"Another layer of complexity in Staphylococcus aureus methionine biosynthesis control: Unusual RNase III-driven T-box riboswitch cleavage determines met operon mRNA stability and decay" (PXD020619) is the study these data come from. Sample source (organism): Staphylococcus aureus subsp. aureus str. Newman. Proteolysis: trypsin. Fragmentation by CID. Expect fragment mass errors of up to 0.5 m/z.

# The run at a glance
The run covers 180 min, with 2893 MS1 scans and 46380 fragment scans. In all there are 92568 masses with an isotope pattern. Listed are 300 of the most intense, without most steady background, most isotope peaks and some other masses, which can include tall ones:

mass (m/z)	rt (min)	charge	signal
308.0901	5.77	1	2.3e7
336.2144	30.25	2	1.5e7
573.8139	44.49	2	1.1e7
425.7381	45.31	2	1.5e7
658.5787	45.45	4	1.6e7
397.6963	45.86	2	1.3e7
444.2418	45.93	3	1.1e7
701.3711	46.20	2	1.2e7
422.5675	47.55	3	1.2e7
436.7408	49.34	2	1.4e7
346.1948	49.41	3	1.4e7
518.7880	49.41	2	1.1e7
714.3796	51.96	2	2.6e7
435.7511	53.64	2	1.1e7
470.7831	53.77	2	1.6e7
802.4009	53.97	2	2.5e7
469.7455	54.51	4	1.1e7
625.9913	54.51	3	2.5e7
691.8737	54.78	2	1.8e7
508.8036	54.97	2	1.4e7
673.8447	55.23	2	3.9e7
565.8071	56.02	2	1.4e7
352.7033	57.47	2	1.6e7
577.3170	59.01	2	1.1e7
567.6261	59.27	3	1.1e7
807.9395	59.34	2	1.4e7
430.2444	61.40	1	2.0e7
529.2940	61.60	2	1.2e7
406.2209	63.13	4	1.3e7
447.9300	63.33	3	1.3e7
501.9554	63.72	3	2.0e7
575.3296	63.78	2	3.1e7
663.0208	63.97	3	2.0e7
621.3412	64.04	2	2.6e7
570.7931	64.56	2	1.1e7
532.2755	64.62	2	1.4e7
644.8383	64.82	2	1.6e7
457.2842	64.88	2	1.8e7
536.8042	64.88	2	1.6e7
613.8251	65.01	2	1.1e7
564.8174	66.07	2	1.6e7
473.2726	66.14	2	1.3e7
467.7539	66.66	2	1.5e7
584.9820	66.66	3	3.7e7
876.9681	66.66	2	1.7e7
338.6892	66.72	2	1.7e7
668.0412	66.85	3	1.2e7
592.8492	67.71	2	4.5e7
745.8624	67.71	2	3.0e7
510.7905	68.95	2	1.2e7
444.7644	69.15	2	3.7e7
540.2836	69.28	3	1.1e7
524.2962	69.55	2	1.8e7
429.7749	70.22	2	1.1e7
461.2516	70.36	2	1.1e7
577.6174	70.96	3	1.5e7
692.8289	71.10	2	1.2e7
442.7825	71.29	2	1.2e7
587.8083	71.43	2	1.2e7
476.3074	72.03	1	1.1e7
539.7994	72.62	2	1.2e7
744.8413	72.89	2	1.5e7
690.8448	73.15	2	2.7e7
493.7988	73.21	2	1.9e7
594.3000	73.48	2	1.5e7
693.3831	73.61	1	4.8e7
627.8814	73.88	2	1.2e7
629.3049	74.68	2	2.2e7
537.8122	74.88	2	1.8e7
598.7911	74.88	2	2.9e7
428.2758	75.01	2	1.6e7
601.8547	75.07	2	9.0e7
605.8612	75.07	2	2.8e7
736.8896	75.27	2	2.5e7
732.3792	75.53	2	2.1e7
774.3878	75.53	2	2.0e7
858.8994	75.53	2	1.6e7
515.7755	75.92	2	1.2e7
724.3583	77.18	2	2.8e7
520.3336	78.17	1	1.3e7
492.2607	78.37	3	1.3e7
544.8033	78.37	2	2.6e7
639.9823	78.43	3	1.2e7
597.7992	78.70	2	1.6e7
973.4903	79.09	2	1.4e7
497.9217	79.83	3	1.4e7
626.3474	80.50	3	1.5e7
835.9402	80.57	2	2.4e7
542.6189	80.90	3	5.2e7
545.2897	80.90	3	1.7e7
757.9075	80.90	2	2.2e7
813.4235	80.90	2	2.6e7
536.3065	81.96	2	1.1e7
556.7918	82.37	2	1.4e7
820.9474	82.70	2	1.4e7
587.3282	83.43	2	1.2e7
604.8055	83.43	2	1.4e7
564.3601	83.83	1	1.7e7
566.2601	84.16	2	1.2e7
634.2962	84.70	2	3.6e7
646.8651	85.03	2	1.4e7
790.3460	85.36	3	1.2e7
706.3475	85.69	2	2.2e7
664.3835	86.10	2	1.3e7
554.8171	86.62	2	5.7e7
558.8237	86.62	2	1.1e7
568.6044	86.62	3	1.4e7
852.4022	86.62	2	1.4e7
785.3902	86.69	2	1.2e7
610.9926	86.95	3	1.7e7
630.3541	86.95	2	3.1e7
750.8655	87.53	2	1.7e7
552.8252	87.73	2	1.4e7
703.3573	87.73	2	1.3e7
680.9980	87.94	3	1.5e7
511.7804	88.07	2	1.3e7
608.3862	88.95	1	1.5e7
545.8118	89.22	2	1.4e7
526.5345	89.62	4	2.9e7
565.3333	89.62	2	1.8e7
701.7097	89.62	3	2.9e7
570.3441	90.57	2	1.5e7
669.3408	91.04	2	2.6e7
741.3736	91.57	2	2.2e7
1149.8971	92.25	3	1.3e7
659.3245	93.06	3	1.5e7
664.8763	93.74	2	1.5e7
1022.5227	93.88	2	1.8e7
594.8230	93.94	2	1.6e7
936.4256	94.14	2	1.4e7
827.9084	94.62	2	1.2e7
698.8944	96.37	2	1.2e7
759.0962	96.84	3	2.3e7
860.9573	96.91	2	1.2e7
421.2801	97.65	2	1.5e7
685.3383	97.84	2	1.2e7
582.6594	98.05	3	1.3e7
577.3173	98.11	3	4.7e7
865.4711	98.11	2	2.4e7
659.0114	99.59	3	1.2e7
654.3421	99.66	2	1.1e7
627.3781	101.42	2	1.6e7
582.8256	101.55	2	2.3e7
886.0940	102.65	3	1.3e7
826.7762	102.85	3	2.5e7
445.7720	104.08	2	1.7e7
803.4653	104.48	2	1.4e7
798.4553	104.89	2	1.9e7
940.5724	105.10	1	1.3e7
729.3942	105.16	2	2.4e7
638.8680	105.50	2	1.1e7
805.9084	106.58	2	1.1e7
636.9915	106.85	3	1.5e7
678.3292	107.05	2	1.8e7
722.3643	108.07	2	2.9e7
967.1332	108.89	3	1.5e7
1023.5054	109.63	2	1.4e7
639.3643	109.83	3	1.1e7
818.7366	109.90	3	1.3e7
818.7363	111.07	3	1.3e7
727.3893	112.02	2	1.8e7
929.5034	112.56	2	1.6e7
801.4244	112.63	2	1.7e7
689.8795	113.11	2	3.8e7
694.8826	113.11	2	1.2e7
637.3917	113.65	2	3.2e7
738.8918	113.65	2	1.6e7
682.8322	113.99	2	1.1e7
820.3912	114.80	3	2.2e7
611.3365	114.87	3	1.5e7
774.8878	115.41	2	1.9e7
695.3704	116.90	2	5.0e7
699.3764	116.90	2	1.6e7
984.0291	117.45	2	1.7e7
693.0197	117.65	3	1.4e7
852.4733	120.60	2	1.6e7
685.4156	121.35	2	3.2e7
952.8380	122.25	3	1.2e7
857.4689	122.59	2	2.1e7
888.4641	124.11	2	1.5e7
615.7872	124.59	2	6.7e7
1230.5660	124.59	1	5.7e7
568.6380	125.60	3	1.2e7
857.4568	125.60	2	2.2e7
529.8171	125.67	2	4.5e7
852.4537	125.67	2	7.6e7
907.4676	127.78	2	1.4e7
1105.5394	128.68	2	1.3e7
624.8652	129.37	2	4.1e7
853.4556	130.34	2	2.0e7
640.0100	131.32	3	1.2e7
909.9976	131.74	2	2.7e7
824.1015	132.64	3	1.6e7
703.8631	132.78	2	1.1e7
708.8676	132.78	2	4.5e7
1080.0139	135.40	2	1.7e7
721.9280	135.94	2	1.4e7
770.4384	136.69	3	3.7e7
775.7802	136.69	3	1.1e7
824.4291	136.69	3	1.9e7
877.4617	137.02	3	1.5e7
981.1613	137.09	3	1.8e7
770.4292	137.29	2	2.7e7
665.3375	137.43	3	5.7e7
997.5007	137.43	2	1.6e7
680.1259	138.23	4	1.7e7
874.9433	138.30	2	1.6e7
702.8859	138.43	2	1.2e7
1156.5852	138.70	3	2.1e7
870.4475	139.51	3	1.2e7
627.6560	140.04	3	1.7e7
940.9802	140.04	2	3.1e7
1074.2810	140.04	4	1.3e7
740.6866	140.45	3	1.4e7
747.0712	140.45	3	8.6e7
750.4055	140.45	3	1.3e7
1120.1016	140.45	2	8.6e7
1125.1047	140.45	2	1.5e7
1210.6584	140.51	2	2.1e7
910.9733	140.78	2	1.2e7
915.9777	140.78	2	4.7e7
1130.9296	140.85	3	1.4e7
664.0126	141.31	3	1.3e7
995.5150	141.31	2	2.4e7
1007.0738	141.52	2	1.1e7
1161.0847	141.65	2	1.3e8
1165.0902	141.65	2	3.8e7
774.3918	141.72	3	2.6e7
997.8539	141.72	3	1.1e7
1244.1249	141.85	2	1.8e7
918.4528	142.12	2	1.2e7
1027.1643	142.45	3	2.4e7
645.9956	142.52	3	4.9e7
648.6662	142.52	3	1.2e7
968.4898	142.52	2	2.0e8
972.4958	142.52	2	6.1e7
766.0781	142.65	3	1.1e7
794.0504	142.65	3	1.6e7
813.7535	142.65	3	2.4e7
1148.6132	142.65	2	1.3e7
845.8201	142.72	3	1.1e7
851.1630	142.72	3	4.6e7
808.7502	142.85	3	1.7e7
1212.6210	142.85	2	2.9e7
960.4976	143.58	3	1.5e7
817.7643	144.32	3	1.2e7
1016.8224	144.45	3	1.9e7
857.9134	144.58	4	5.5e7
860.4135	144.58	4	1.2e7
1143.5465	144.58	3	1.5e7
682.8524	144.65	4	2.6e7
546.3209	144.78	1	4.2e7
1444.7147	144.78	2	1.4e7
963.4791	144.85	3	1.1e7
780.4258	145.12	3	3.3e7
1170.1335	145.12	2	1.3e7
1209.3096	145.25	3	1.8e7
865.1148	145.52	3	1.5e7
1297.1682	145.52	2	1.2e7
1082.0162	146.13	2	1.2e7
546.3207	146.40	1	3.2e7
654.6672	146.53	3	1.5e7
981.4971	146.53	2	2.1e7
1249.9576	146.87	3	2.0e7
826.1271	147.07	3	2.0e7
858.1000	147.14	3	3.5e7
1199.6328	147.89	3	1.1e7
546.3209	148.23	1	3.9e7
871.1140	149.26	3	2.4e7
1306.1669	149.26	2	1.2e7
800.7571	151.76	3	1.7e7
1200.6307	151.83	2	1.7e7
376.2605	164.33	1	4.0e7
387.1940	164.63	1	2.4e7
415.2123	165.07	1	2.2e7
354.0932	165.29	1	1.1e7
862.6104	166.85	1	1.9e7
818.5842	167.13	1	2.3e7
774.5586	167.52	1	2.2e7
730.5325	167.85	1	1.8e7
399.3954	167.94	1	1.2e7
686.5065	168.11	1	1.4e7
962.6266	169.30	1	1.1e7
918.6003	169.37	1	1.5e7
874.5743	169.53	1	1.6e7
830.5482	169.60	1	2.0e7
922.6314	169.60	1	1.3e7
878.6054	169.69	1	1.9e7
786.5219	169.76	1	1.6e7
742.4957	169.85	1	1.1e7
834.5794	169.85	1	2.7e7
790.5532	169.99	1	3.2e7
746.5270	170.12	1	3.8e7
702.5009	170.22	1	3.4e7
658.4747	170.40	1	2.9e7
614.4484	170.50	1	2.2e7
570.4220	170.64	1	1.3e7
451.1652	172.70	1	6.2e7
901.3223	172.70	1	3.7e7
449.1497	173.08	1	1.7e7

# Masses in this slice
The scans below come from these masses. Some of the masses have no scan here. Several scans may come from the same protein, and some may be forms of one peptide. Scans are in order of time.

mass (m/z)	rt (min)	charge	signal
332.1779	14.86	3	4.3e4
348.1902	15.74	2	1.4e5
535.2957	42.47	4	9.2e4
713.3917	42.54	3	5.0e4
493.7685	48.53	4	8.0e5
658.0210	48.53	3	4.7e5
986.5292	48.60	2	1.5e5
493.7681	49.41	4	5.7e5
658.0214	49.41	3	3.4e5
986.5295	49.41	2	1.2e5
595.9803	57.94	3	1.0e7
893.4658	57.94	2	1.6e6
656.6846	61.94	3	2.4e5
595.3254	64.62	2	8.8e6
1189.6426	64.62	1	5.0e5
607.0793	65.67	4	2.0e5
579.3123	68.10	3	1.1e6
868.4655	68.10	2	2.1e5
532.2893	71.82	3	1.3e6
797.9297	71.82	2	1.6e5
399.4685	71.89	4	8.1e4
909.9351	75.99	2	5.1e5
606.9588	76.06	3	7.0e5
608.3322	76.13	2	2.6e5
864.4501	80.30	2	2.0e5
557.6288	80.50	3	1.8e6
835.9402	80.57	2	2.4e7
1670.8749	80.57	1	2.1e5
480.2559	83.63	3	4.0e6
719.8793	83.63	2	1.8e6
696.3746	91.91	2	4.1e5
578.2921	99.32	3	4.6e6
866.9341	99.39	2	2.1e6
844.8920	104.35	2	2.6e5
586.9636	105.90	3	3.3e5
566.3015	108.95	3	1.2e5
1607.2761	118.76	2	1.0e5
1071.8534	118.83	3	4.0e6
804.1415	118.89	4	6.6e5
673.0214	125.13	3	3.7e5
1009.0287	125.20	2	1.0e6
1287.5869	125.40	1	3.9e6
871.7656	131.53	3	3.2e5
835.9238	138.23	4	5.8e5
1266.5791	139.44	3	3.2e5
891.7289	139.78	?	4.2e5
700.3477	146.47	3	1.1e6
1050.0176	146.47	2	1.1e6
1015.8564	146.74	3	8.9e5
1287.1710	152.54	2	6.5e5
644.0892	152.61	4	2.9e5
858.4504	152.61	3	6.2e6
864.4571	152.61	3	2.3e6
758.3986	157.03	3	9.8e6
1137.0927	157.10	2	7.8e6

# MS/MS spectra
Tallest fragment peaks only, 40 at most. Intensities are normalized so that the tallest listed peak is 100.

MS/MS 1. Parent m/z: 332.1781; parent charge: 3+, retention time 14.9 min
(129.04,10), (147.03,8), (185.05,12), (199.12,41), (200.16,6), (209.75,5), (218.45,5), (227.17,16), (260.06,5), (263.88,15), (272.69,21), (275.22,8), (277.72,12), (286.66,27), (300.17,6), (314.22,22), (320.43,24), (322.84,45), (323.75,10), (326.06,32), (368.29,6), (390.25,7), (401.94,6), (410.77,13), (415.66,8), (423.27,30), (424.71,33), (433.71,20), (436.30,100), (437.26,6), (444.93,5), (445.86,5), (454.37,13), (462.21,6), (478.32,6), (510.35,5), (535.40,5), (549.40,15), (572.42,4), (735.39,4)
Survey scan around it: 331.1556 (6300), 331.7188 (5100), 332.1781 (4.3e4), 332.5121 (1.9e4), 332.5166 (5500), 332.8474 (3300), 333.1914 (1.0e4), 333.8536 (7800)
Fragment ions:
b4+	436.30
b8++	424.71
prec-H2O+++	326.06
b5+	549.40
y1-H2O+	129.04
b8-H2O++	415.66
y1+	147.03
b5++	275.22
b7++	368.29
b4+ iso1	437.26
y2+	260.06
b4-H2O++	209.75
b7+	735.39
Proposed peptides:
* TGNYIADLK	0.70
* none of these	0.30

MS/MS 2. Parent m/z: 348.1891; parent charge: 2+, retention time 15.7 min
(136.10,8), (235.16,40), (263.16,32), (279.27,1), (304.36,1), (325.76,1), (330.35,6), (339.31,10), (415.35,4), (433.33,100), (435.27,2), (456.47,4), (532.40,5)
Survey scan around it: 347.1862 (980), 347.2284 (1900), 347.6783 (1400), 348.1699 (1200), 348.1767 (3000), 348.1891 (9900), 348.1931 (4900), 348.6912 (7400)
Fragment ions:
y5+	433.33
a2+	235.16
b2+	263.16
prec-H2O++	339.31
y6+	532.40
y5-H2O+	415.35
Proposed peptides:
* YVGTAGK	0.90

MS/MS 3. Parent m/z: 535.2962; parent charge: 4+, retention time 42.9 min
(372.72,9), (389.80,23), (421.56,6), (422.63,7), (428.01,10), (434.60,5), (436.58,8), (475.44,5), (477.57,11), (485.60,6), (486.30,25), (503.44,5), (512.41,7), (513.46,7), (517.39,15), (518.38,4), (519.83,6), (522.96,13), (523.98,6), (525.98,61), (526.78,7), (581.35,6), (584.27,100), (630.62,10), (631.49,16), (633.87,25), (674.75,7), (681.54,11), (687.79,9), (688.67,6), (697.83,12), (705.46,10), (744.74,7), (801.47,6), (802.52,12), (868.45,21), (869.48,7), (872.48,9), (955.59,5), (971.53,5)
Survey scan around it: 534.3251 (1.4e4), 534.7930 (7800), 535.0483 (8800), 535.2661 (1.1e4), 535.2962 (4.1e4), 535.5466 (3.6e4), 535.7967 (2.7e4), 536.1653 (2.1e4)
Fragment ions:
b11++ or y9++	584.27
b10-H2O++	525.98
b9++ or y7++	486.30
y10++	633.87
y11++	697.83
b8+	872.48
b7++ or y5++	372.72
b8++	436.58
b6+	581.35
Proposed peptides:
* R(+10.01)VGGSNYQVPVEVR(+10.01)PER(+10.01)R(+10.01)	0.90

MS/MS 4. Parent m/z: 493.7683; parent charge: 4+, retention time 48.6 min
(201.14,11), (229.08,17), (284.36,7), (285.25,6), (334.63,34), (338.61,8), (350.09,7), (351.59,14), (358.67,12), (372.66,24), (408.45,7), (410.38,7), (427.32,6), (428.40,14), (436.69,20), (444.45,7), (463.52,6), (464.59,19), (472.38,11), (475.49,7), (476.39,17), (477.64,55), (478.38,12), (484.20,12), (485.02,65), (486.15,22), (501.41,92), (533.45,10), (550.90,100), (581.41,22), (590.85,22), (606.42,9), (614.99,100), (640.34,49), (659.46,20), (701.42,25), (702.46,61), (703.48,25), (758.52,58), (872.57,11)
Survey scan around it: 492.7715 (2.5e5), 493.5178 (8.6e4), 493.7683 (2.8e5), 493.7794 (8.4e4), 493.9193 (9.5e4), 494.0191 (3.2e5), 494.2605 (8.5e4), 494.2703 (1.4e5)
Relative to scan 3, this peptide measures about 166.11 Da lighter. The peaks in common include that scan's b6+, b8+ and b8++. Moved by the same mass, divided by the ion's charge: that scan's y11++ to 614.99 (y10++ here).
Fragment ions:
y9++ or y14+++	550.90
y10++	614.99
y8++	501.41
y8+++	334.63
b7++	372.66
b6+	581.41
y5-NH3+	659.46
b8++	436.69
y11+++	464.59
b8+	872.57
y5++	338.61
y10+++	410.38
Proposed peptides:
* R(+10.01)VGGSNYQVPVEVR(+10.01)PER(+10.01)	0.85
* none of these	0.15

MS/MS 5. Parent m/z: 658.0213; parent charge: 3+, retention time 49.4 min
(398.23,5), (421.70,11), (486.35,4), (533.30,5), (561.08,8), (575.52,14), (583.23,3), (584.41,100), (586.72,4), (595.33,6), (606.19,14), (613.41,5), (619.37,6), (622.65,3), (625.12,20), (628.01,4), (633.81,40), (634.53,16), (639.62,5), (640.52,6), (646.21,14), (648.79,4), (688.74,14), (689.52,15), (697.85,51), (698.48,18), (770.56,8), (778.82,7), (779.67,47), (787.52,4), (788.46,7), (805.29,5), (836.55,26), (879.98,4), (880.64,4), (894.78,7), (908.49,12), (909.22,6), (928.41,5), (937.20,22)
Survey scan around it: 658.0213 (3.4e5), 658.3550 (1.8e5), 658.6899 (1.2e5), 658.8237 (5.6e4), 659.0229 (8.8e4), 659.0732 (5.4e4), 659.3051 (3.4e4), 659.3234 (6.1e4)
Fragment ions:
y9++	584.41
y11++	697.85
y12++	779.67
y10++	633.81
y13++	836.55
y16++	937.20
y16+++ or y10-H2O++	625.12
y15+++ or b12-H2O++	606.19
y9-H2O++	575.52
y15++	908.49
y6++	421.70
y12-H2O++	770.56
b6-NH3+	561.08
b8+	805.29
b5-NH3+	398.23
y14++	879.98
y7++	486.35
Proposed peptides:
* VGGSNYQVPVEVR(+10.01)PER(+10.01)R(+10.01)	0.99

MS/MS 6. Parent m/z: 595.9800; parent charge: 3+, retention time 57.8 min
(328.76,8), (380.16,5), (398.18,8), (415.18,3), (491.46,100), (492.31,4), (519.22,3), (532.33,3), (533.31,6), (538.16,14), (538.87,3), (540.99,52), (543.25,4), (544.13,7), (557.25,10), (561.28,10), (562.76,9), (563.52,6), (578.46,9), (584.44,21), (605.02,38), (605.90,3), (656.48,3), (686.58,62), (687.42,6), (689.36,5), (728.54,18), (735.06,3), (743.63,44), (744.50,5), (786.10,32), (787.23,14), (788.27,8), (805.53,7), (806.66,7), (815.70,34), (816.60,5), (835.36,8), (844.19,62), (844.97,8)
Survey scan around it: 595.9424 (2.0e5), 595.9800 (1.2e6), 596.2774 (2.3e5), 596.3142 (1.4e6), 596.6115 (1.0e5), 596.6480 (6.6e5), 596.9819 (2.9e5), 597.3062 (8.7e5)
Against scan 5, the neutral mass is about 186.12 Da lighter. The peaks in common include scan 5's b8+. Moved by the same mass, divided by the ion's charge: scan 5's y6++ to 328.76 (y5++ here), y9++ to 491.46 (y8++ here), y10++ to 540.99 (y9++ here), y11++ to 605.02 (y10++ here), y12++ to 686.58 (y11++ here).
Fragment ions:
y8++	491.46
y15++	844.19
y11++	686.58
y9++	540.99
y12++	743.63
y10++	605.02
y14++	815.70
b6-NH3+	561.28
b6+	578.46
y5++	328.76
b8+	805.53
b7-NH3+	689.36
y5+	656.48
b5+	415.18
Proposed peptides:
* VGGSNYQVPVEVRPER	0.99

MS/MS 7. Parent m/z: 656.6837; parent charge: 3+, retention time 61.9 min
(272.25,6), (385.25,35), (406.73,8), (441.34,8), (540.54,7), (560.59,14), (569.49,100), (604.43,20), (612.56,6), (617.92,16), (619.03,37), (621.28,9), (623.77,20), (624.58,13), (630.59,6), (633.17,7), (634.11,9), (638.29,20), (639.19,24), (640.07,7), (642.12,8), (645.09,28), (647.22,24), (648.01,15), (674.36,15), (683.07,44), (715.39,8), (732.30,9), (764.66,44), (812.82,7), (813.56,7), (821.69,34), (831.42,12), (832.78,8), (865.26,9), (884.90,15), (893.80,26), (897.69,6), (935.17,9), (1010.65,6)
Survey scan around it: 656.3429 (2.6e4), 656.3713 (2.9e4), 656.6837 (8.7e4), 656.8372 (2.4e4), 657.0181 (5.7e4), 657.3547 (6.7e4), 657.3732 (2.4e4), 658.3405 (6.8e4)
Fragment ions:
y9++	569.49
y11++	683.07
y12++	764.66
y10++	619.03
y13++	821.69
y15++	893.80
b6+	604.43
b8+	831.42
b7+	732.30
y14++	865.26
y6++	406.73
b7-NH3+	715.39
b5+	441.34
b16++	897.69
b10-NH3+	1010.65
Proposed peptides:
* (+26.02)-VGGSNYQVPVEVRPERR	0.80
* none of these	0.20

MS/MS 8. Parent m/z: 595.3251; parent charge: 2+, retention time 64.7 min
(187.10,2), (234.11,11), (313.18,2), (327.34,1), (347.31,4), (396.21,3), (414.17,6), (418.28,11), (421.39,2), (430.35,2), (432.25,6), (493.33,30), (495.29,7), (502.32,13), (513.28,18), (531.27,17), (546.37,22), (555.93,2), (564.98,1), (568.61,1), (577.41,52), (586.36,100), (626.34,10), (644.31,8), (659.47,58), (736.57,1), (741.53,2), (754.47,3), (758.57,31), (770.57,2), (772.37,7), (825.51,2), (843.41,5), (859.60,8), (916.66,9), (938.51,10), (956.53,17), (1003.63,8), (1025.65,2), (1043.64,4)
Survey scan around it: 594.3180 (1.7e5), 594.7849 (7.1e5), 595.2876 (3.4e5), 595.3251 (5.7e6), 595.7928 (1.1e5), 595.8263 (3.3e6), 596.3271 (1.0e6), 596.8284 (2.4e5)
Fragment ions:
prec-H2O++	586.36
y6+	659.47
y7+	758.57
y10-H2O++	493.33
y5+	546.37
b6-H2O+	513.28
b6+	531.27
b10+	956.53
y10++	502.32
y2+	234.11
y4+	418.28
b10-H2O+	938.51
b7-H2O+	626.34
y9+	916.66
b7+	644.31
y8+	859.60
y10+	1003.63
b8+	772.37
b5-H2O+	414.17
b5+	432.25
b9+	843.41
y3+	347.31
b11+	1043.64
b8-H2O+	754.47
b2+	187.10
y8-H2O++	421.39
y8++	430.35
b9-H2O+	825.51
b4-H2O+	313.18
b11-H2O+	1025.65
y7-NH3+	741.53
Proposed peptides:
* ADSGTVIQAISK	0.99

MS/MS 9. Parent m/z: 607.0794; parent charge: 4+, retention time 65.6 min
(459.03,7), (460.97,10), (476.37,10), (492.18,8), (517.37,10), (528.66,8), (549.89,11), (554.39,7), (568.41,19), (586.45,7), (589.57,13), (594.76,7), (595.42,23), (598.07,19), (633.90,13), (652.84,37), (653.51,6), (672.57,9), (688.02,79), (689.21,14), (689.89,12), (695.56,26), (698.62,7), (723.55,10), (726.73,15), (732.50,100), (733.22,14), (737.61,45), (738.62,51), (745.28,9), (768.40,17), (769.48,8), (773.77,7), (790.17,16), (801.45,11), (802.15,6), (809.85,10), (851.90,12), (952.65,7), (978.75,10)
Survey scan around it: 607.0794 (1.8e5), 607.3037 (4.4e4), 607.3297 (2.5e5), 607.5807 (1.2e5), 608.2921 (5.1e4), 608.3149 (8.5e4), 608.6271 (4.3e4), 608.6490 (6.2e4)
Fragment ions:
y11++	688.02
y19+++	738.62
y12++	737.61
y17+++	652.84
y14+++	568.41
y16+++	633.90
y14++	851.90
y13++	801.45
y9++	549.89
b7+	723.55
y17++	978.75
b10-H2O++	517.37
y12+++	492.18
y11+++	459.03
b9+	952.65
Proposed peptides:
* VIEQGPVTQVFENPQHTVTK(+8.01)R(+10.01)	0.85
* none of these	0.15

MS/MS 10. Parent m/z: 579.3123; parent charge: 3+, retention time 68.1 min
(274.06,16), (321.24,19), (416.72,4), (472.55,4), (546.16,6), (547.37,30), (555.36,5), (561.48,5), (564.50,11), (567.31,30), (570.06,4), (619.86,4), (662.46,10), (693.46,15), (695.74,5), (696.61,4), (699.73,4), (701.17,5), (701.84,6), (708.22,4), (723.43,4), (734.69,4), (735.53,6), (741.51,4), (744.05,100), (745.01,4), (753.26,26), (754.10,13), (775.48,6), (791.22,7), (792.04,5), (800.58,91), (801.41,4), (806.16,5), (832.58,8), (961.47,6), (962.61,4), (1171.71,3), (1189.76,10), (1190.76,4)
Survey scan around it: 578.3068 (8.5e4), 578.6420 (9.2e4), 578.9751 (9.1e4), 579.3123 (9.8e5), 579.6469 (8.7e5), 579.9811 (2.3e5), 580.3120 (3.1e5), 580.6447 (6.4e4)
Fragment ions:
y12++	744.05
y13++	800.58
y4+	547.37
y2+	321.24
y4++	274.06
y11++	693.46
b10+	1189.76
y5+	662.46
y7+	832.58
b8+	961.47
y6+	775.48
y9++	555.36
b6-H2O+	723.43
y10++	619.86
b8+ iso1	962.61
b6+	741.51
y7++	416.72
b10+ iso1	1190.76
b10-H2O+	1171.71
Proposed peptides:
* K(+8.01)LTFENYGLDPEK(+8.01)R(+10.01)	0.99

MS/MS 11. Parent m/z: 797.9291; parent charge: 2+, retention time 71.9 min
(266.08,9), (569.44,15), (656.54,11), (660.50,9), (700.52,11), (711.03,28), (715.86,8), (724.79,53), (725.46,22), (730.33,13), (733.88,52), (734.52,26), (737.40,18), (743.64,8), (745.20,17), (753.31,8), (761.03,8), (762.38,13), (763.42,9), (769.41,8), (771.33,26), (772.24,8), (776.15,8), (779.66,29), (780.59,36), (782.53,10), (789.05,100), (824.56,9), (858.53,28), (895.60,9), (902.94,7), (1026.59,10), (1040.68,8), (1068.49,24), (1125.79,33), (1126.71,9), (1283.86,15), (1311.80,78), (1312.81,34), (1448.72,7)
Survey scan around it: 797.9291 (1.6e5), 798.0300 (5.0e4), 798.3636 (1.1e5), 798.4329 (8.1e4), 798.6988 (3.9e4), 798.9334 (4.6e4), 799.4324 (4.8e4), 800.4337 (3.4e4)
Fragment ions:
prec-H2O++	789.05
b12+	1311.80
b13++	724.79
b12+ iso1	1312.81
b11+	1125.79
y13-H2O++	711.03
b8+	858.53
b7+	771.33
b10+	1068.49
y6+	737.40
a12+	1283.86
b5+	569.44
b12++	656.54
b6+	700.52
y9+	1026.59
b11+ iso1	1126.71
y7+	824.56
y8+	895.60
a10+	1040.68
b7-H2O+	753.31
b7+ iso1	772.24
b13-H2O++	715.86
b13+	1448.72
Proposed peptides:
* RVAIEMASPLGWHK	0.99

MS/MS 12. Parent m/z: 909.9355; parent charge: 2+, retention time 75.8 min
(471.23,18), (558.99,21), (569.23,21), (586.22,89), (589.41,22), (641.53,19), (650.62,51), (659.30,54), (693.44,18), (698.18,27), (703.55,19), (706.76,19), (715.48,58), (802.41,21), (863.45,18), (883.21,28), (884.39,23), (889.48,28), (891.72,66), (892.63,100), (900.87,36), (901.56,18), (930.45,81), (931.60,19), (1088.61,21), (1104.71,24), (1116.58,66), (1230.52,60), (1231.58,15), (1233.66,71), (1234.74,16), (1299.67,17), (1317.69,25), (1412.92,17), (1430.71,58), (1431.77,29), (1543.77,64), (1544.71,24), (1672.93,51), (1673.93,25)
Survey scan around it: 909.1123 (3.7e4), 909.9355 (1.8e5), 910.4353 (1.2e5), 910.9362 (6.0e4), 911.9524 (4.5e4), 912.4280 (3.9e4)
Fragment ions:
b5+	586.22
b8+	930.45
y10+	1233.66
b9+	1116.58
b13+	1543.77
b10+	1230.52
b12+	1430.71
b6+	715.48
b11++	659.30
b14+	1672.93
prec-H2O++	900.87
b12+ iso1	1431.77
y7+	889.48
b6-NH3+	698.18
b14+ iso1	1673.93
b11+	1317.69
b13+ iso1	1544.71
y9+	1104.71
y5+	589.41
b9++	558.99
b7+	802.41
b5-NH3+	569.23
a9+	1088.61
y6+	703.55
b8+ iso1	931.60
b4+	471.23
b11-H2O+	1299.67
y10+ iso1	1234.74
b10+ iso1	1231.58
Proposed peptides:
* RANEDESQWNSLLEK	0.99

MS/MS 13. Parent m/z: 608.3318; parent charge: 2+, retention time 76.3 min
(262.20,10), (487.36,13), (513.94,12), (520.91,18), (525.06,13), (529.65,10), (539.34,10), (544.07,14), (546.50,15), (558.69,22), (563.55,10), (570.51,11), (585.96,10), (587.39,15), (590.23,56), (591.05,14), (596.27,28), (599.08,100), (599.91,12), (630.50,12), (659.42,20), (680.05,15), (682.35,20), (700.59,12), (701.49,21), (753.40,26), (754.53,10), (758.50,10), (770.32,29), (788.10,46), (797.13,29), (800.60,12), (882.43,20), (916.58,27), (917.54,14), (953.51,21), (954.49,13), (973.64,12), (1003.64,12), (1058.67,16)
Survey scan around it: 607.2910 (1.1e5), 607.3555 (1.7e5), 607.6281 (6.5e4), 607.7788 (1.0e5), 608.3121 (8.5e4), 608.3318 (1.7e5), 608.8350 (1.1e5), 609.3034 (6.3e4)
Fragment ions:
prec-H2O++	599.08
y9+	916.58
y6+	659.42
y5+	546.50
y9+ iso1	917.54
y10+	1003.64
y7+	758.50
b6-H2O+	539.34
Proposed peptides:
* (+26.02)-ADSGTVIQAISK	0.35
* none of these	0.65

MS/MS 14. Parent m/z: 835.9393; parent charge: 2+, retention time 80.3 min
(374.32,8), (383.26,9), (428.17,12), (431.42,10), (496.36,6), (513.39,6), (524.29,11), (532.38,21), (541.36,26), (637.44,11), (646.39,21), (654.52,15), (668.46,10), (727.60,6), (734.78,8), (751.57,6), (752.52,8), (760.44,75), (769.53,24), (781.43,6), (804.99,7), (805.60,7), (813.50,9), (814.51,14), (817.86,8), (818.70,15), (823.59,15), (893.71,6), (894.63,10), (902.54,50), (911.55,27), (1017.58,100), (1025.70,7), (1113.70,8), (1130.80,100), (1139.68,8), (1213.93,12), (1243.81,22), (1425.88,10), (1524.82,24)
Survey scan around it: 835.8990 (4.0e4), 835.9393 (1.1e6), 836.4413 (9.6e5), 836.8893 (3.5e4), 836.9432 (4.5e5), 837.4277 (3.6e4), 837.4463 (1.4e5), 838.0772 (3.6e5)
Fragment ions:
y12+	1130.80
y11+	1017.58
y8+	760.44
y10+	902.54
b9+	911.55
b5+	541.36
b16+	1524.82
b7+	769.53
y13+	1243.81
y6+	532.38
y7+	646.39
b6+	654.52
y9-NH3+	814.51
b4+	428.17
b5-NH3+	524.29
b6-NH3+	637.44
b15+	1425.88
y5+	431.42
y9-H2O+	813.50
b7-NH3+	752.52
b11+	1139.68
y12-NH3+	1113.70
y4+	374.32
b10+	1025.70
b9-H2O+	893.71
b7-H2O+	751.57
a5+	513.39
Proposed peptides:
* LANEILDAANNTGGAVK	0.99

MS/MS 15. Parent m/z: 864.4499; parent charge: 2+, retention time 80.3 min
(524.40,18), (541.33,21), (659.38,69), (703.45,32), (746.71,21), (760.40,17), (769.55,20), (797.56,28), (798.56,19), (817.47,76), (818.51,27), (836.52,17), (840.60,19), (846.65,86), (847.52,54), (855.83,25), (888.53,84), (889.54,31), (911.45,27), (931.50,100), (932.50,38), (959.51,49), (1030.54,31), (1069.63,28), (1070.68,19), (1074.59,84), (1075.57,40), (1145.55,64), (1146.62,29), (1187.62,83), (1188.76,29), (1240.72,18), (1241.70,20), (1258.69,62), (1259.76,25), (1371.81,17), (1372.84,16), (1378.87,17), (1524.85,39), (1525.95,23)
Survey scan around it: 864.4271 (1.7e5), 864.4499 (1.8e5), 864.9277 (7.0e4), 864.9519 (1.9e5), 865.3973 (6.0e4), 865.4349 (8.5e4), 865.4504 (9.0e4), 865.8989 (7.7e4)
Fragment ions: no assignments
Proposed peptides: no reliable match

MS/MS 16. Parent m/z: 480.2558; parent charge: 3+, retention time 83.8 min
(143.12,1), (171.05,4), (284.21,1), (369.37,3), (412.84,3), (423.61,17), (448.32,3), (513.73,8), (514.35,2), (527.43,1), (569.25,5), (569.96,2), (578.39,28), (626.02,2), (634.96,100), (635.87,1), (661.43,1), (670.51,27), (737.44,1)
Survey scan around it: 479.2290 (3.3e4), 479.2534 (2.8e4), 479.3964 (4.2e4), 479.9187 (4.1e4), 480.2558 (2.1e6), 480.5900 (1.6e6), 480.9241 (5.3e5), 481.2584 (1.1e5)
Fragment ions:
y11++	634.96
y10++ or b11++	578.39
y12++	670.51
y11+++	423.61
y9++	513.73
b2+	171.05
y6++	369.37
y7++	412.84
y6+	737.44
Proposed peptides:
* VAIEMASPLGWHK	0.99

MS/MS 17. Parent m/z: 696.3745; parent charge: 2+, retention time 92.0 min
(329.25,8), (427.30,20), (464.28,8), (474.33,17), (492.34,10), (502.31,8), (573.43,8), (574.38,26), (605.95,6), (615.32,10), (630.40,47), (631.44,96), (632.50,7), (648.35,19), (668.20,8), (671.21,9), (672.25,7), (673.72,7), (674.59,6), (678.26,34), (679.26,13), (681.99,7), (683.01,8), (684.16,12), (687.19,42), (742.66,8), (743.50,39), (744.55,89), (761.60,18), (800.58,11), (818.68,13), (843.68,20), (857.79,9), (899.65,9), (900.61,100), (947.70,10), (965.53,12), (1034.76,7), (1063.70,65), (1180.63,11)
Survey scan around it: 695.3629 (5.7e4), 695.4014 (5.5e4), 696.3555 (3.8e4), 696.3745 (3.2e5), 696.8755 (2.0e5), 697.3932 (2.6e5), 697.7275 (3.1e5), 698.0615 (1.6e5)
Fragment ions:
y10+	900.61
y7+	631.44
y8+	744.55
y11+	1063.70
b7-H2O+	630.40
prec-H2O++	687.19
b8-H2O+	743.50
y6+	574.38
y9+	843.68
y5+	427.30
b7+	648.35
b8+	761.60
b5-H2O+	474.33
b9+	818.68
b10+	965.53
b13+	1180.63
b9-H2O+	800.58
b5+	492.34
a5+	464.28
b4+	329.25
b11-H2O+	1034.76
Proposed peptides:
* AGSIYGVIGFSGAGK(+8.01)	0.99

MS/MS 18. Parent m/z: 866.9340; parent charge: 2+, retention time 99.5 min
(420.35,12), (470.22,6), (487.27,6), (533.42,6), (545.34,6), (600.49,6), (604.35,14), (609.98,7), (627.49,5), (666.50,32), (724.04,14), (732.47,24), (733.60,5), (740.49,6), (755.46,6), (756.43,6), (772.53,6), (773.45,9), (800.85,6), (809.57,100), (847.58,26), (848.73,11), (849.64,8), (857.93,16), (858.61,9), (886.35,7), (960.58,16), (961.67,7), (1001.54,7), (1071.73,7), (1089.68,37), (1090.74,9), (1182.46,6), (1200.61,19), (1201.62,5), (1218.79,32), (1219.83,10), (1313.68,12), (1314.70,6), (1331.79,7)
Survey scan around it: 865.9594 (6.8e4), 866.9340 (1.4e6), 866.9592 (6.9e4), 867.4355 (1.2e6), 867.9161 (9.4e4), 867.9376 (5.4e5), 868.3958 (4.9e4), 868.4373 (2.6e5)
Fragment ions:
y15++	809.57
y10+	1089.68
y11+	1218.79
y12++	666.50
y8+	847.58
y7+	732.47
b11+	1200.61
y9+	960.58
prec-H2O++	857.93
y13++	724.04
y6+	604.35
b12+	1313.68
y4+	420.35
y8+ iso1	848.73
y11+ iso1	1219.83
y10+ iso1	1090.74
b7+	773.45
y9+ iso1	961.67
y12+	1331.79
b9+	1001.54
b8+	886.35
y10-H2O+	1071.73
y11++	609.98
y5+	533.42
b11-H2O+	1182.46
b7-H2O+	755.46
a5+	487.27
y10++	545.34
y7+ iso1	733.60
Proposed peptides:
* DGNDLEEIDKAITTAK	0.99

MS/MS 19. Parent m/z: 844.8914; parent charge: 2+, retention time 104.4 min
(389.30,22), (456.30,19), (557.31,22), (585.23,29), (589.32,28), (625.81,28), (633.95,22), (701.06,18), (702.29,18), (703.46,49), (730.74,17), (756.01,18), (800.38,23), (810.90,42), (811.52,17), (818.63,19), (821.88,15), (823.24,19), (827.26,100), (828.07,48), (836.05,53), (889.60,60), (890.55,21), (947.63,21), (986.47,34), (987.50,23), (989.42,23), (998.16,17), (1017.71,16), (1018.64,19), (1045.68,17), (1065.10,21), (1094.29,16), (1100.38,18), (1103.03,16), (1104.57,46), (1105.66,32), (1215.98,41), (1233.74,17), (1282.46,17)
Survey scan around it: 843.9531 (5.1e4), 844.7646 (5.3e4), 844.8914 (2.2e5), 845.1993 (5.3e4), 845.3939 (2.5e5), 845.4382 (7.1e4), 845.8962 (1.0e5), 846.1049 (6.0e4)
Compared with scan 12, this peptide measures about 130.09 Da lighter. Shared peaks include that scan's y5+, y6+, y7+, y9+ and y10+. Moved by the same mass: that scan's b5+ to 456.30 (b4+ here), b6+ to 585.23 (b5+ here), b8+ to 800.38 (b7+ here), b9+ to 986.47 (b8+ here), b10+ to 1100.38 (b9+ here).
Fragment ions:
y7+	889.60
prec-H2O++	836.05
y6+	703.46
y9+	1104.57
b8+	986.47
y9+ iso1	1105.66
b5+	585.23
y5+	589.32
b8+ iso1	987.50
b7+	800.38
y3+	389.30
a5+	557.31
y7+ iso1	890.55
b4+	456.30
b9+	1100.38
y10+	1233.74
y8+	1017.71
Proposed peptides:
* (+26.02)-ANEDESQWNSLLEK	0.80
* none of these	0.20

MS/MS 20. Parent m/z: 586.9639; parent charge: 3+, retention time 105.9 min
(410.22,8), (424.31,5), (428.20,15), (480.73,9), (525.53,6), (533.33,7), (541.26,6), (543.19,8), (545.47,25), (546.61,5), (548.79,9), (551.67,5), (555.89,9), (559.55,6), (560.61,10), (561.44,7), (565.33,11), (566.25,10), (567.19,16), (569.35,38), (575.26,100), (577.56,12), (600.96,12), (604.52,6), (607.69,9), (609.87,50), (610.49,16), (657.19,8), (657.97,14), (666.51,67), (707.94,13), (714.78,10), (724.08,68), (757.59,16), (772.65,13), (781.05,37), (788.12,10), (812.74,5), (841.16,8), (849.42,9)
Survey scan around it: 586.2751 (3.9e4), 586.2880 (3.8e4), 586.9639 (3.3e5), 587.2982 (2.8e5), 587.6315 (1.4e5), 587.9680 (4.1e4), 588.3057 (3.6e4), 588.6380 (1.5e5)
Relative to scan 18, this peptide measures about 26.02 Da heavier. The peaks in common include scan 18's y5+, y6+, y10++, y11++, y12++ and y13++.
Fragment ions:
y13++	724.08
y12++	666.51
y11++	609.87
b10-H2O++	569.35
y14++	781.05
y10++	545.47
b4+	428.20
y9++	480.73
b4-H2O+	410.22
y5+	533.33
y6+	604.52
b5+	541.26
y8++	424.31
Proposed peptides:
* (+26.02)-DGNDLEEIDKAITTAK	0.80
* none of these	0.20

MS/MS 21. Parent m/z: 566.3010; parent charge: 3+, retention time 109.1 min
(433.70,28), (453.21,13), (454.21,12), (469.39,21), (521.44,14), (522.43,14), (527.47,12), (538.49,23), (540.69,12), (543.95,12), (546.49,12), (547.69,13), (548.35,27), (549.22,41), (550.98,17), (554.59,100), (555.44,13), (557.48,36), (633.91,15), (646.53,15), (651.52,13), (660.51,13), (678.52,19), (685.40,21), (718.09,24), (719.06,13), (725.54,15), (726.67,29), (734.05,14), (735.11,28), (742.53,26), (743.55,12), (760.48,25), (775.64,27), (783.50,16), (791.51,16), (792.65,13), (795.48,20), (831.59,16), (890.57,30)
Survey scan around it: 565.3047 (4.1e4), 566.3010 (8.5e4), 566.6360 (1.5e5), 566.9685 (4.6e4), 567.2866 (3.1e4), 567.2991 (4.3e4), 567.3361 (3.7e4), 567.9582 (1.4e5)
Fragment ions:
b15++	726.67
y8+	760.48
b9++	469.39
b7+	795.48
y9+	831.59
b12++	633.91
y7+	646.53
Proposed peptides:
* (+26.02)-LANEILDAANNTGGAVK	0.30
* none of these	0.70

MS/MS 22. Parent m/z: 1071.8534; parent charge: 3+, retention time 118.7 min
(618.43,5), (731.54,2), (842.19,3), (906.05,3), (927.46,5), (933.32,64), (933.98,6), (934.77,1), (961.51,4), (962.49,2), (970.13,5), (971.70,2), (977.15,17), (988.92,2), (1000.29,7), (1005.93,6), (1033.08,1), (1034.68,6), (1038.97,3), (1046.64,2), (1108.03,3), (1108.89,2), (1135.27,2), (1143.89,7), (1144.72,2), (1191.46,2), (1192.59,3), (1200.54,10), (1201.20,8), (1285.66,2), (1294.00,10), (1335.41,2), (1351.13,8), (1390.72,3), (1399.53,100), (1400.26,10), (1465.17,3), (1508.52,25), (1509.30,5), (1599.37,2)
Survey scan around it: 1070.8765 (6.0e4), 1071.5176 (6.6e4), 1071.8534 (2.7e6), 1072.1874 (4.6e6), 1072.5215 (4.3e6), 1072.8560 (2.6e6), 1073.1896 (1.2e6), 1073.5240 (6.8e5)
Fragment ions:
y24++	1399.53
y24+++	933.32
y26++	1508.52
y25+++	977.15
y21++	1200.54
y22++	1294.00
y20++	1143.89
y26+++	1005.93
y18++	1034.68
y17++	970.13
y6+	618.43
y15++	842.19
y19++	1108.03
y16++	906.05
y27+++	1038.97
b20++	1192.59
y7+	731.54
y10+	1046.64
Proposed peptides:
* VVSMPNWNAFEQQSEEYKESVIPSSVTK	0.99

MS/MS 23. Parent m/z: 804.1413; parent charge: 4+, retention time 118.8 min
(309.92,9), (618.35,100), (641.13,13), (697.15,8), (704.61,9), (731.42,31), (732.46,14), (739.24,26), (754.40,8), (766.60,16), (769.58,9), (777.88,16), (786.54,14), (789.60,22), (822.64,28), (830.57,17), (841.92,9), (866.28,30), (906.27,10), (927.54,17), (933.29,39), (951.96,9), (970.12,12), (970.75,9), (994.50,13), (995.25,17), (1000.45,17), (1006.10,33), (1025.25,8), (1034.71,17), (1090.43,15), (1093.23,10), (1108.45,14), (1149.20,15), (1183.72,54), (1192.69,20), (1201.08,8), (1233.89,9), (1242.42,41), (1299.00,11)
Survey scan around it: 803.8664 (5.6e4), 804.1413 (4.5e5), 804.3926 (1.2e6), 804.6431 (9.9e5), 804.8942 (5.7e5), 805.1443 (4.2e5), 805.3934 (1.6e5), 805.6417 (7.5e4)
The same neutral mass as scan 22, in a different charge state and at about the same time. Shared peaks include scan 22's y7+, y15++, y16++, y17++, y18++, y19++, y24+++ and y26+++.
Fragment ions:
y6+	618.35
b20-H2O++	1183.72
b21++	1242.42
y24+++	933.29
y26+++	1006.10
y7+	731.42
y19+++	739.24
y14-H2O++	789.60
b20++	1192.69
y8+	830.57
y18++	1034.71
b19++	1149.20
y7+ iso1	732.46
y19++	1108.45
y17++	970.12
b22++	1299.00
y16++	906.27
y15++	841.92
y6++	309.92
y18-H2O++	1025.25
y21++	1201.08
Proposed peptides:
* VVSMPNWNAFEQQSEEYKESVIPSSVTK	0.90

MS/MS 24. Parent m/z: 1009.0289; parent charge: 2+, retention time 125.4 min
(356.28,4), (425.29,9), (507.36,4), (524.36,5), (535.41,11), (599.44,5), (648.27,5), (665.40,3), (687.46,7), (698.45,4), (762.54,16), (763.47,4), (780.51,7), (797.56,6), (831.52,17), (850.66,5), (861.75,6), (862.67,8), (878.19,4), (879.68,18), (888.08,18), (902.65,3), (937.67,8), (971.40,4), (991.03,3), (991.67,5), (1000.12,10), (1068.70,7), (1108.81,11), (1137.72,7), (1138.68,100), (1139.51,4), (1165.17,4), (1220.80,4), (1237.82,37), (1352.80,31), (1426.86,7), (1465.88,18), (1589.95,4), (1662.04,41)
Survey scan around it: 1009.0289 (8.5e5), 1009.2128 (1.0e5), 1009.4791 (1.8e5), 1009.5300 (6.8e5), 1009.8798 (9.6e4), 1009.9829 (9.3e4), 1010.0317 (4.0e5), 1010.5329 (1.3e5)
Fragment ions:
y10+	1138.68
y15+	1662.04
y11+	1237.82
y12+	1352.80
b8+	879.68
y13+	1465.88
y16++	888.08
y15++	831.52
b7-H2O+	762.54
b5-NH3+	535.41
prec-H2O++	1000.12
a4+	425.29
b8-NH3+	862.67
b8-H2O+	861.75
y7+	797.56
y5+	599.44
a5+	524.36
b3+	356.28
y10+ iso1	1139.51
y6+	698.45
b6+	665.40
Proposed peptides:
* QNLPVLDVPEDVVEEGVR(+10.01)	0.99

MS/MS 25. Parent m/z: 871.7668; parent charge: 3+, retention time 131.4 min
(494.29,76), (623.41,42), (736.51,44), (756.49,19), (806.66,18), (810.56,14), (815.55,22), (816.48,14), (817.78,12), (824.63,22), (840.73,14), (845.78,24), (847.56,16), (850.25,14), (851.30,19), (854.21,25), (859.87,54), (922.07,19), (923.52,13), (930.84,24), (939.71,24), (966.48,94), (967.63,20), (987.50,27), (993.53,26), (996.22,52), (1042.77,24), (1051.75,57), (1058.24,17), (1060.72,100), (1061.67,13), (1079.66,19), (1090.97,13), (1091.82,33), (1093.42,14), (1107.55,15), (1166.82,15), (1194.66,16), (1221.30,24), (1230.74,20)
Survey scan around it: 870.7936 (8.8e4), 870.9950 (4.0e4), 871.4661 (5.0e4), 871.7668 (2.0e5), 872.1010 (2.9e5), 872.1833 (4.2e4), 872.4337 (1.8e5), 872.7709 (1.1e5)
Fragment ions:
b18++	1060.72
y8+	966.48
y4+	494.29
b18-H2O++	1051.75
b17++	996.22
y6+	736.51
y5+	623.41
b21-H2O++	1221.30
b16++	939.71
b14++	824.63
b14-H2O++	815.55
y8+ iso1	967.63
y9+	1079.66
y7-H2O+	847.56
y10+	1166.82
Proposed peptides:
* FVK(+8.01)DDLNDDFETSLTELEPLEK(+8.01)	0.90

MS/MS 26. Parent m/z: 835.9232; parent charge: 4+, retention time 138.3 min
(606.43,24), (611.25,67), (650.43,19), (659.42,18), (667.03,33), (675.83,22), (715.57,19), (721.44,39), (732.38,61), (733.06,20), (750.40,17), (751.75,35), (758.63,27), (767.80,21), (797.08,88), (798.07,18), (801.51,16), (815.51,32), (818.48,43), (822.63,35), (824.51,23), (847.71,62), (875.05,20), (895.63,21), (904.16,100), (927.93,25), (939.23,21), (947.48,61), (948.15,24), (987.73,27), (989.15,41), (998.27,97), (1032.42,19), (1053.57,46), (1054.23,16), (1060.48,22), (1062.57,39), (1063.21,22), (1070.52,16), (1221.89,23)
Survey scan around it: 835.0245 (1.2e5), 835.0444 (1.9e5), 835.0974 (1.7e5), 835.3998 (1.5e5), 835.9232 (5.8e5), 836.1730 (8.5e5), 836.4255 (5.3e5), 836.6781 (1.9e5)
Relative to scan 25, this peptide measures about 727.39 Da heavier. Shared peaks include scan 25's b14++ and b18++. Moved by the same mass: that scan's y4+ to 1221.89 (y10+ here).
Fragment ions:
y15++	904.16
y17++	998.27
y13++	797.08
y14++	847.71
y16++	947.48
y12++	732.38
y18++	1062.57
b24+++	927.93
y10+	1221.89
b14++	824.51
y11++	675.83
b18++	1060.48
b13++	767.80
b15++	875.05
y26+++	1032.42
b9+	1070.52
Proposed peptides:
* FVK(+8.01)DDLNDDFETSLTELEPLEK(+8.01)DAYIVR(+10.01)	0.90

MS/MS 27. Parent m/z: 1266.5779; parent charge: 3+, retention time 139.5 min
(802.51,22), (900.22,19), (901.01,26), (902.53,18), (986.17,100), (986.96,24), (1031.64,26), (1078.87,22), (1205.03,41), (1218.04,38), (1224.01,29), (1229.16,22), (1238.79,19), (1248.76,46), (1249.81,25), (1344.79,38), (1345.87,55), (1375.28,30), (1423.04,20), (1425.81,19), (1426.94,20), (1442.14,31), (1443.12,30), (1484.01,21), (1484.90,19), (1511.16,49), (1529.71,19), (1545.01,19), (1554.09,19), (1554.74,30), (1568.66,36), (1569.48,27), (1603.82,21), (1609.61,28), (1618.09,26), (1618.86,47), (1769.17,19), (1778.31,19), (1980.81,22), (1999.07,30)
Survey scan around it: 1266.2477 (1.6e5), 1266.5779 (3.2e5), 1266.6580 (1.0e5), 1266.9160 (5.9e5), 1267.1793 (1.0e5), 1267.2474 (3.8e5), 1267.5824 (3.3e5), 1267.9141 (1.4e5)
Fragment ions:
y19++	986.17
y28++	1511.16
y29++	1568.66
y27++	1442.14
b18+	1999.07
y15+	1554.74
y10+	1031.64
y30++	1618.09
b27++	1484.01
y14+ iso1	1426.94
y14+	1425.81
y17++	900.22
b29-H2O++ or b13+	1554.09
y12-NH3+	1238.79
b33++	1769.17
y9+	902.53
Proposed peptides:
* EGYNVVDHYTYVLASDGDLMEGISHEAASFAGHNK selected as M+1	0.65
* none of these	0.35

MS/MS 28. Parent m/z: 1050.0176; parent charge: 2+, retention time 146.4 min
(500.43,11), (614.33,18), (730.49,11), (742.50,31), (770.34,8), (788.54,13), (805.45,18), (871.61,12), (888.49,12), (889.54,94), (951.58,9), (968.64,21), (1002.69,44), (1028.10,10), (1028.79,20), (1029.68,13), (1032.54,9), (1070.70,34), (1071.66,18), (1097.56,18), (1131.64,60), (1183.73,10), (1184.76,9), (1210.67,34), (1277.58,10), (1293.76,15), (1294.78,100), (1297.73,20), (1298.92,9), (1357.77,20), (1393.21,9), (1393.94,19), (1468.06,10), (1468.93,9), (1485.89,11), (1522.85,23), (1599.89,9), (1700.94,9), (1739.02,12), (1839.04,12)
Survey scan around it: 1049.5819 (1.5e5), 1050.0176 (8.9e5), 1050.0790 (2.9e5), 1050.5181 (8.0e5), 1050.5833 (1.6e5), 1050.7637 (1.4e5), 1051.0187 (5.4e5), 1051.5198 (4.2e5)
Fragment ions:
y10+	1294.78
y7+	889.54
y9+	1131.64
y8+	1002.69
b10+	1210.67
y6+	742.50
y12+	1522.85
b8+	968.64
b11+	1357.77
y11+	1393.94
b9+	1097.56
b7+	805.45
y5+	614.33
b7-NH3+	788.54
y14+	1739.02
y7-H2O+	871.61
b12+	1485.89
y4+	500.43
b8-NH3+	951.58
b14+	1700.94
b13+	1599.89
Proposed peptides:
* FNVSEEVYEIFQNTMLK(+8.01)	0.99

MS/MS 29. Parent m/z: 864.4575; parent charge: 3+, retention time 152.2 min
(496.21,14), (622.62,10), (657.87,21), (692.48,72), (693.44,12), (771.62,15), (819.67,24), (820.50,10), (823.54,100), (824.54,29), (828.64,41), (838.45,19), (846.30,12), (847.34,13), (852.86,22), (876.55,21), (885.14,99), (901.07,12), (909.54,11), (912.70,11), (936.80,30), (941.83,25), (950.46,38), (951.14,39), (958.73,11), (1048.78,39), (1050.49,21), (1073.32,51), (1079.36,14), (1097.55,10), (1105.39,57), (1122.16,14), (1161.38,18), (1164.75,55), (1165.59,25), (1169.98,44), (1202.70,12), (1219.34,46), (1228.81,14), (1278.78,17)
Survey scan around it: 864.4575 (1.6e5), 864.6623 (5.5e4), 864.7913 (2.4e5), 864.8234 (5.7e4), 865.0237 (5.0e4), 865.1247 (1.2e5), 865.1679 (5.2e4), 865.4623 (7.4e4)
Fragment ions:
y7+	823.54
b16++	885.14
y6+	692.48
b20++	1105.39
y10+	1164.75
b22++	1219.34
b21++	1169.98
b15++	828.64
b19++	1048.78
b17++	950.46
y8+	936.80
y7+ iso1	824.54
y10+ iso1	1165.59
b15-H2O++	819.67
b12++	657.87
b8+	838.45
b14++	771.62
y4+	496.21
y6+ iso1	693.44
b10-NH3+	1097.55
b11++	622.62
Proposed peptides:
* SGR(+10.01)DALEVFEEAINNIMPVLEVK(+8.01)	0.99

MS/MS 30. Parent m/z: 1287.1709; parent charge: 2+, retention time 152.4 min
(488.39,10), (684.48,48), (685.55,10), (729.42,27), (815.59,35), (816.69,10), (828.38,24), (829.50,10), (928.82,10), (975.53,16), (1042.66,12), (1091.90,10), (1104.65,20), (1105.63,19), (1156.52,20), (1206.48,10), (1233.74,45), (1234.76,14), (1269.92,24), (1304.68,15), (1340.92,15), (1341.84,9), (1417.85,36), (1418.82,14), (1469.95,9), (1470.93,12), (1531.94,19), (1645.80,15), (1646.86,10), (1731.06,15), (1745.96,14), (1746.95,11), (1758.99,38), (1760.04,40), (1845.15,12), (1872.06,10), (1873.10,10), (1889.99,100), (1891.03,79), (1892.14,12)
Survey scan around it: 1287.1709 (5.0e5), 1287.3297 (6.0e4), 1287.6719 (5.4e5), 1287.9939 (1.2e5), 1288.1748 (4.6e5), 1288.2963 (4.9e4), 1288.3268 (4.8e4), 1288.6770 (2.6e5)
Fragment ions:
b17+	1889.99
b17+ iso1	1891.03
y6+	684.48
b11+	1233.74
b16+ iso1	1760.04
b16+	1758.99
b13+	1417.85
y7+	815.59
b7+	729.42
b8+	828.38
y11+	1269.92
y10+	1156.52
b10+	1104.65
b14+	1531.94
b9+	975.53
y12+	1340.92
b15+	1645.80
b12+	1304.68
b13+ iso1	1418.82
b11+ iso1	1234.76
y15+	1745.96
y9+	1042.66
y16+	1845.15
y15+ iso1	1746.95
b17-H2O+ iso1	1873.10
b17-H2O+	1872.06
y8+	928.82
y21-H2O++	1206.48
b8+ iso1	829.50
y6+ iso1	685.55
b15+ iso1	1646.86
y4+	488.39
y7+ iso1	816.69
y12+ iso1	1341.84
y13+	1469.95
Proposed peptides:
* SGRDALEVFEEAINNIMPVLEVK	0.99

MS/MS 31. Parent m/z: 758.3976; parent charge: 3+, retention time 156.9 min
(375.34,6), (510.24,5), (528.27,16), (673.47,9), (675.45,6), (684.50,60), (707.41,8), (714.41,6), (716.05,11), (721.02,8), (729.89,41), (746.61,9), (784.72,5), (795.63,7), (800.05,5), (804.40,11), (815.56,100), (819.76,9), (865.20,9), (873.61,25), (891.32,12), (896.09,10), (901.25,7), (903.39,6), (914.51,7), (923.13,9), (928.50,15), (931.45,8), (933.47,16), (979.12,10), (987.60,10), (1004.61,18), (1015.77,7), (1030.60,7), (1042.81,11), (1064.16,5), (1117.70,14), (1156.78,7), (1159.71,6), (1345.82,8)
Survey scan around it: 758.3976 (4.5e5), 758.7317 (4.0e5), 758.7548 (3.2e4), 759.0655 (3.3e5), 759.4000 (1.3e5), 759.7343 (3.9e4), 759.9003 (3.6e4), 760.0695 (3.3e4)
Against scan 30, the neutral mass is about 300.16 Da lighter. Shared peaks include scan 30's y6+, y7+, y8+, y9+ and y10+. Shifted by that mass: that scan's b8+ to 528.27 (b5+ here), b9+ to 675.45 (b6+ here), b10+ to 804.40 (b7+ here), b11+ to 933.47 (b8+ here), b12+ to 1004.61 (b9+ here).
Fragment ions:
y7+	815.56
y6+	684.50
b13++	729.89
y15++	873.61
b9+	1004.61
b8+	933.47
b5+	528.27
y8+	928.50
b10+	1117.70
y9+	1042.81
b7+	804.40
y17++	987.60
y16++	923.13
b12++	673.47
b13-H2O++	721.02
b12+	1345.82
b14++	795.63
y10+	1156.78
b6+	675.45
y3+	375.34
b5-H2O+	510.24
y14++	800.05
b19++	1064.16
Proposed peptides:
* DALEVFEEAINNIMPVLEVK	0.99

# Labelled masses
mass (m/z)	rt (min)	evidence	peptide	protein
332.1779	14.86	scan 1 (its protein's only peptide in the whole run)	TGNYIADLK (uncertain)	FAD-dependent oxidoreductase (A0A6G4IT41), if the peptide is right (rests on one peptide)
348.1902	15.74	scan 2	YVGTAGK	tkt
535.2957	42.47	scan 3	R(+10.01)VGGSNYQVPVEVR(+10.01)PER(+10.01)R(+10.01)	rpsG
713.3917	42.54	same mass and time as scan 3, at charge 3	R(+10.01)VGGSNYQVPVEVR(+10.01)PER(+10.01)R(+10.01)	rpsG
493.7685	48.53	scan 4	R(+10.01)VGGSNYQVPVEVR(+10.01)PER(+10.01)	rpsG
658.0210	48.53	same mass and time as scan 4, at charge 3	R(+10.01)VGGSNYQVPVEVR(+10.01)PER(+10.01)	rpsG
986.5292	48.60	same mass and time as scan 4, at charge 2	R(+10.01)VGGSNYQVPVEVR(+10.01)PER(+10.01)	rpsG
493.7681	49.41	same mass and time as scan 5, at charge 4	VGGSNYQVPVEVR(+10.01)PER(+10.01)R(+10.01)	rpsG
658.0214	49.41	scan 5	VGGSNYQVPVEVR(+10.01)PER(+10.01)R(+10.01)	rpsG
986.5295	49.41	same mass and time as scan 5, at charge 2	VGGSNYQVPVEVR(+10.01)PER(+10.01)R(+10.01)	rpsG
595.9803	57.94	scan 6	VGGSNYQVPVEVRPER	rpsG
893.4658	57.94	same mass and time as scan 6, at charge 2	VGGSNYQVPVEVRPER	rpsG
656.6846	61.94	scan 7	(+26.02)-VGGSNYQVPVEVRPERR (uncertain)	rpsG, if the peptide is right
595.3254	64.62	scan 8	ADSGTVIQAISK	tkt
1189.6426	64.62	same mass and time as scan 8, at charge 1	ADSGTVIQAISK	tkt
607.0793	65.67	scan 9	VIEQGPVTQVFENPQHTVTK(+8.01)R(+10.01)	ABC transporter ATP-binding protein (A0A0H3K7P8)
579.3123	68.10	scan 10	K(+8.01)LTFENYGLDPEK(+8.01)R(+10.01)	tkt
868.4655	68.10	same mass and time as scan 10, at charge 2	K(+8.01)LTFENYGLDPEK(+8.01)R(+10.01)	tkt
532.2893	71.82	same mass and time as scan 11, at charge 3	RVAIEMASPLGWHK	tkt
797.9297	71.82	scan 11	RVAIEMASPLGWHK	tkt
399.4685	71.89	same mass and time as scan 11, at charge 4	RVAIEMASPLGWHK	tkt
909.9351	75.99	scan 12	RANEDESQWNSLLEK	tkt
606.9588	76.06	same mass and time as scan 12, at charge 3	RANEDESQWNSLLEK	tkt
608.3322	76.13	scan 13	(+26.02)-ADSGTVIQAISK (only a guess)	tkt, if the peptide is right
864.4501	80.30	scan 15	unlabelled	-
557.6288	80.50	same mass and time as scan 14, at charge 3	LANEILDAANNTGGAVK	rpsG
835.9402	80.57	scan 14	LANEILDAANNTGGAVK	rpsG
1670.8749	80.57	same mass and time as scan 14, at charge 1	LANEILDAANNTGGAVK	rpsG
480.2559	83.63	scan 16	VAIEMASPLGWHK	tkt
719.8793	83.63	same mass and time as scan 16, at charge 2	VAIEMASPLGWHK	tkt
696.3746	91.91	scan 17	AGSIYGVIGFSGAGK(+8.01)	ABC transporter ATP-binding protein (A0A0H3K7P8)
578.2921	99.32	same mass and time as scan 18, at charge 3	DGNDLEEIDKAITTAK	tkt
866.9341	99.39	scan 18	DGNDLEEIDKAITTAK	tkt
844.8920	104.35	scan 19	(+26.02)-ANEDESQWNSLLEK (uncertain)	tkt, if the peptide is right
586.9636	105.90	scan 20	(+26.02)-DGNDLEEIDKAITTAK (uncertain)	tkt, if the peptide is right
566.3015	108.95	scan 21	(+26.02)-LANEILDAANNTGGAVK (only a guess)	rpsG, if the peptide is right
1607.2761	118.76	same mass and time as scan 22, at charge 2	VVSMPNWNAFEQQSEEYKESVIPSSVTK	tkt
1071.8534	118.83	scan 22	VVSMPNWNAFEQQSEEYKESVIPSSVTK	tkt
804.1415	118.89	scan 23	VVSMPNWNAFEQQSEEYKESVIPSSVTK	tkt
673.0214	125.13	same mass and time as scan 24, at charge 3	QNLPVLDVPEDVVEEGVR(+10.01)	tkt
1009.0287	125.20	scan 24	QNLPVLDVPEDVVEEGVR(+10.01)	tkt
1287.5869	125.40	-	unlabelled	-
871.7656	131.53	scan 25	FVK(+8.01)DDLNDDFETSLTELEPLEK(+8.01)	ABC transporter ATP-binding protein (A0A0H3K7P8)
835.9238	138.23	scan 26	FVK(+8.01)DDLNDDFETSLTELEPLEK(+8.01)DAYIVR(+10.01)	ABC transporter ATP-binding protein (A0A0H3K7P8)
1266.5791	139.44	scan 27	EGYNVVDHYTYVLASDGDLMEGISHEAASFAGHNK selected as M+1 (uncertain)	tkt, if the peptide is right
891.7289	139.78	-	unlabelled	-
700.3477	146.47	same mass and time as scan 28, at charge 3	FNVSEEVYEIFQNTMLK(+8.01)	tkt
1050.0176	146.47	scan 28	FNVSEEVYEIFQNTMLK(+8.01)	tkt
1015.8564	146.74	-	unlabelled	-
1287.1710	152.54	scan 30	SGRDALEVFEEAINNIMPVLEVK	rpsG
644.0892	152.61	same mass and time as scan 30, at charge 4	SGRDALEVFEEAINNIMPVLEVK	rpsG
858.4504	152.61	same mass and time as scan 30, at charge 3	SGRDALEVFEEAINNIMPVLEVK	rpsG
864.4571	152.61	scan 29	SGR(+10.01)DALEVFEEAINNIMPVLEVK(+8.01)	rpsG
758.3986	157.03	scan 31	DALEVFEEAINNIMPVLEVK	rpsG
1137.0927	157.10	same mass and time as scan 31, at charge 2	DALEVFEEAINNIMPVLEVK	rpsG

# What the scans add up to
- Scans 2, 8, 10, 11, 12, 16, 18, 22, 23, 24 and 28: 10 peptides of Transketolase (tkt, P66962). These scans cover residues 218-233, 271-316, 357-368, 520-537 and 580-628 of its 662 residues. Scans 13, 19, 20 and 27 may belong here too.
- Scans 3, 4, 5, 6, 14, 29, 30 and 31: 7 peptides of Small ribosomal subunit protein uS7 (rpsG, A6QEJ8). These scans cover residues 54-76, 79-96 and 120-136 of its 156 residues. Scans 7 and 21 may belong here too.
- Scans 9, 17, 25 and 26: 4 peptides of ABC transporter ATP-binding protein (NWMN_0780, A0A0H3K7P8). These scans cover residues 30-44 and 219-267 of its 341 residues.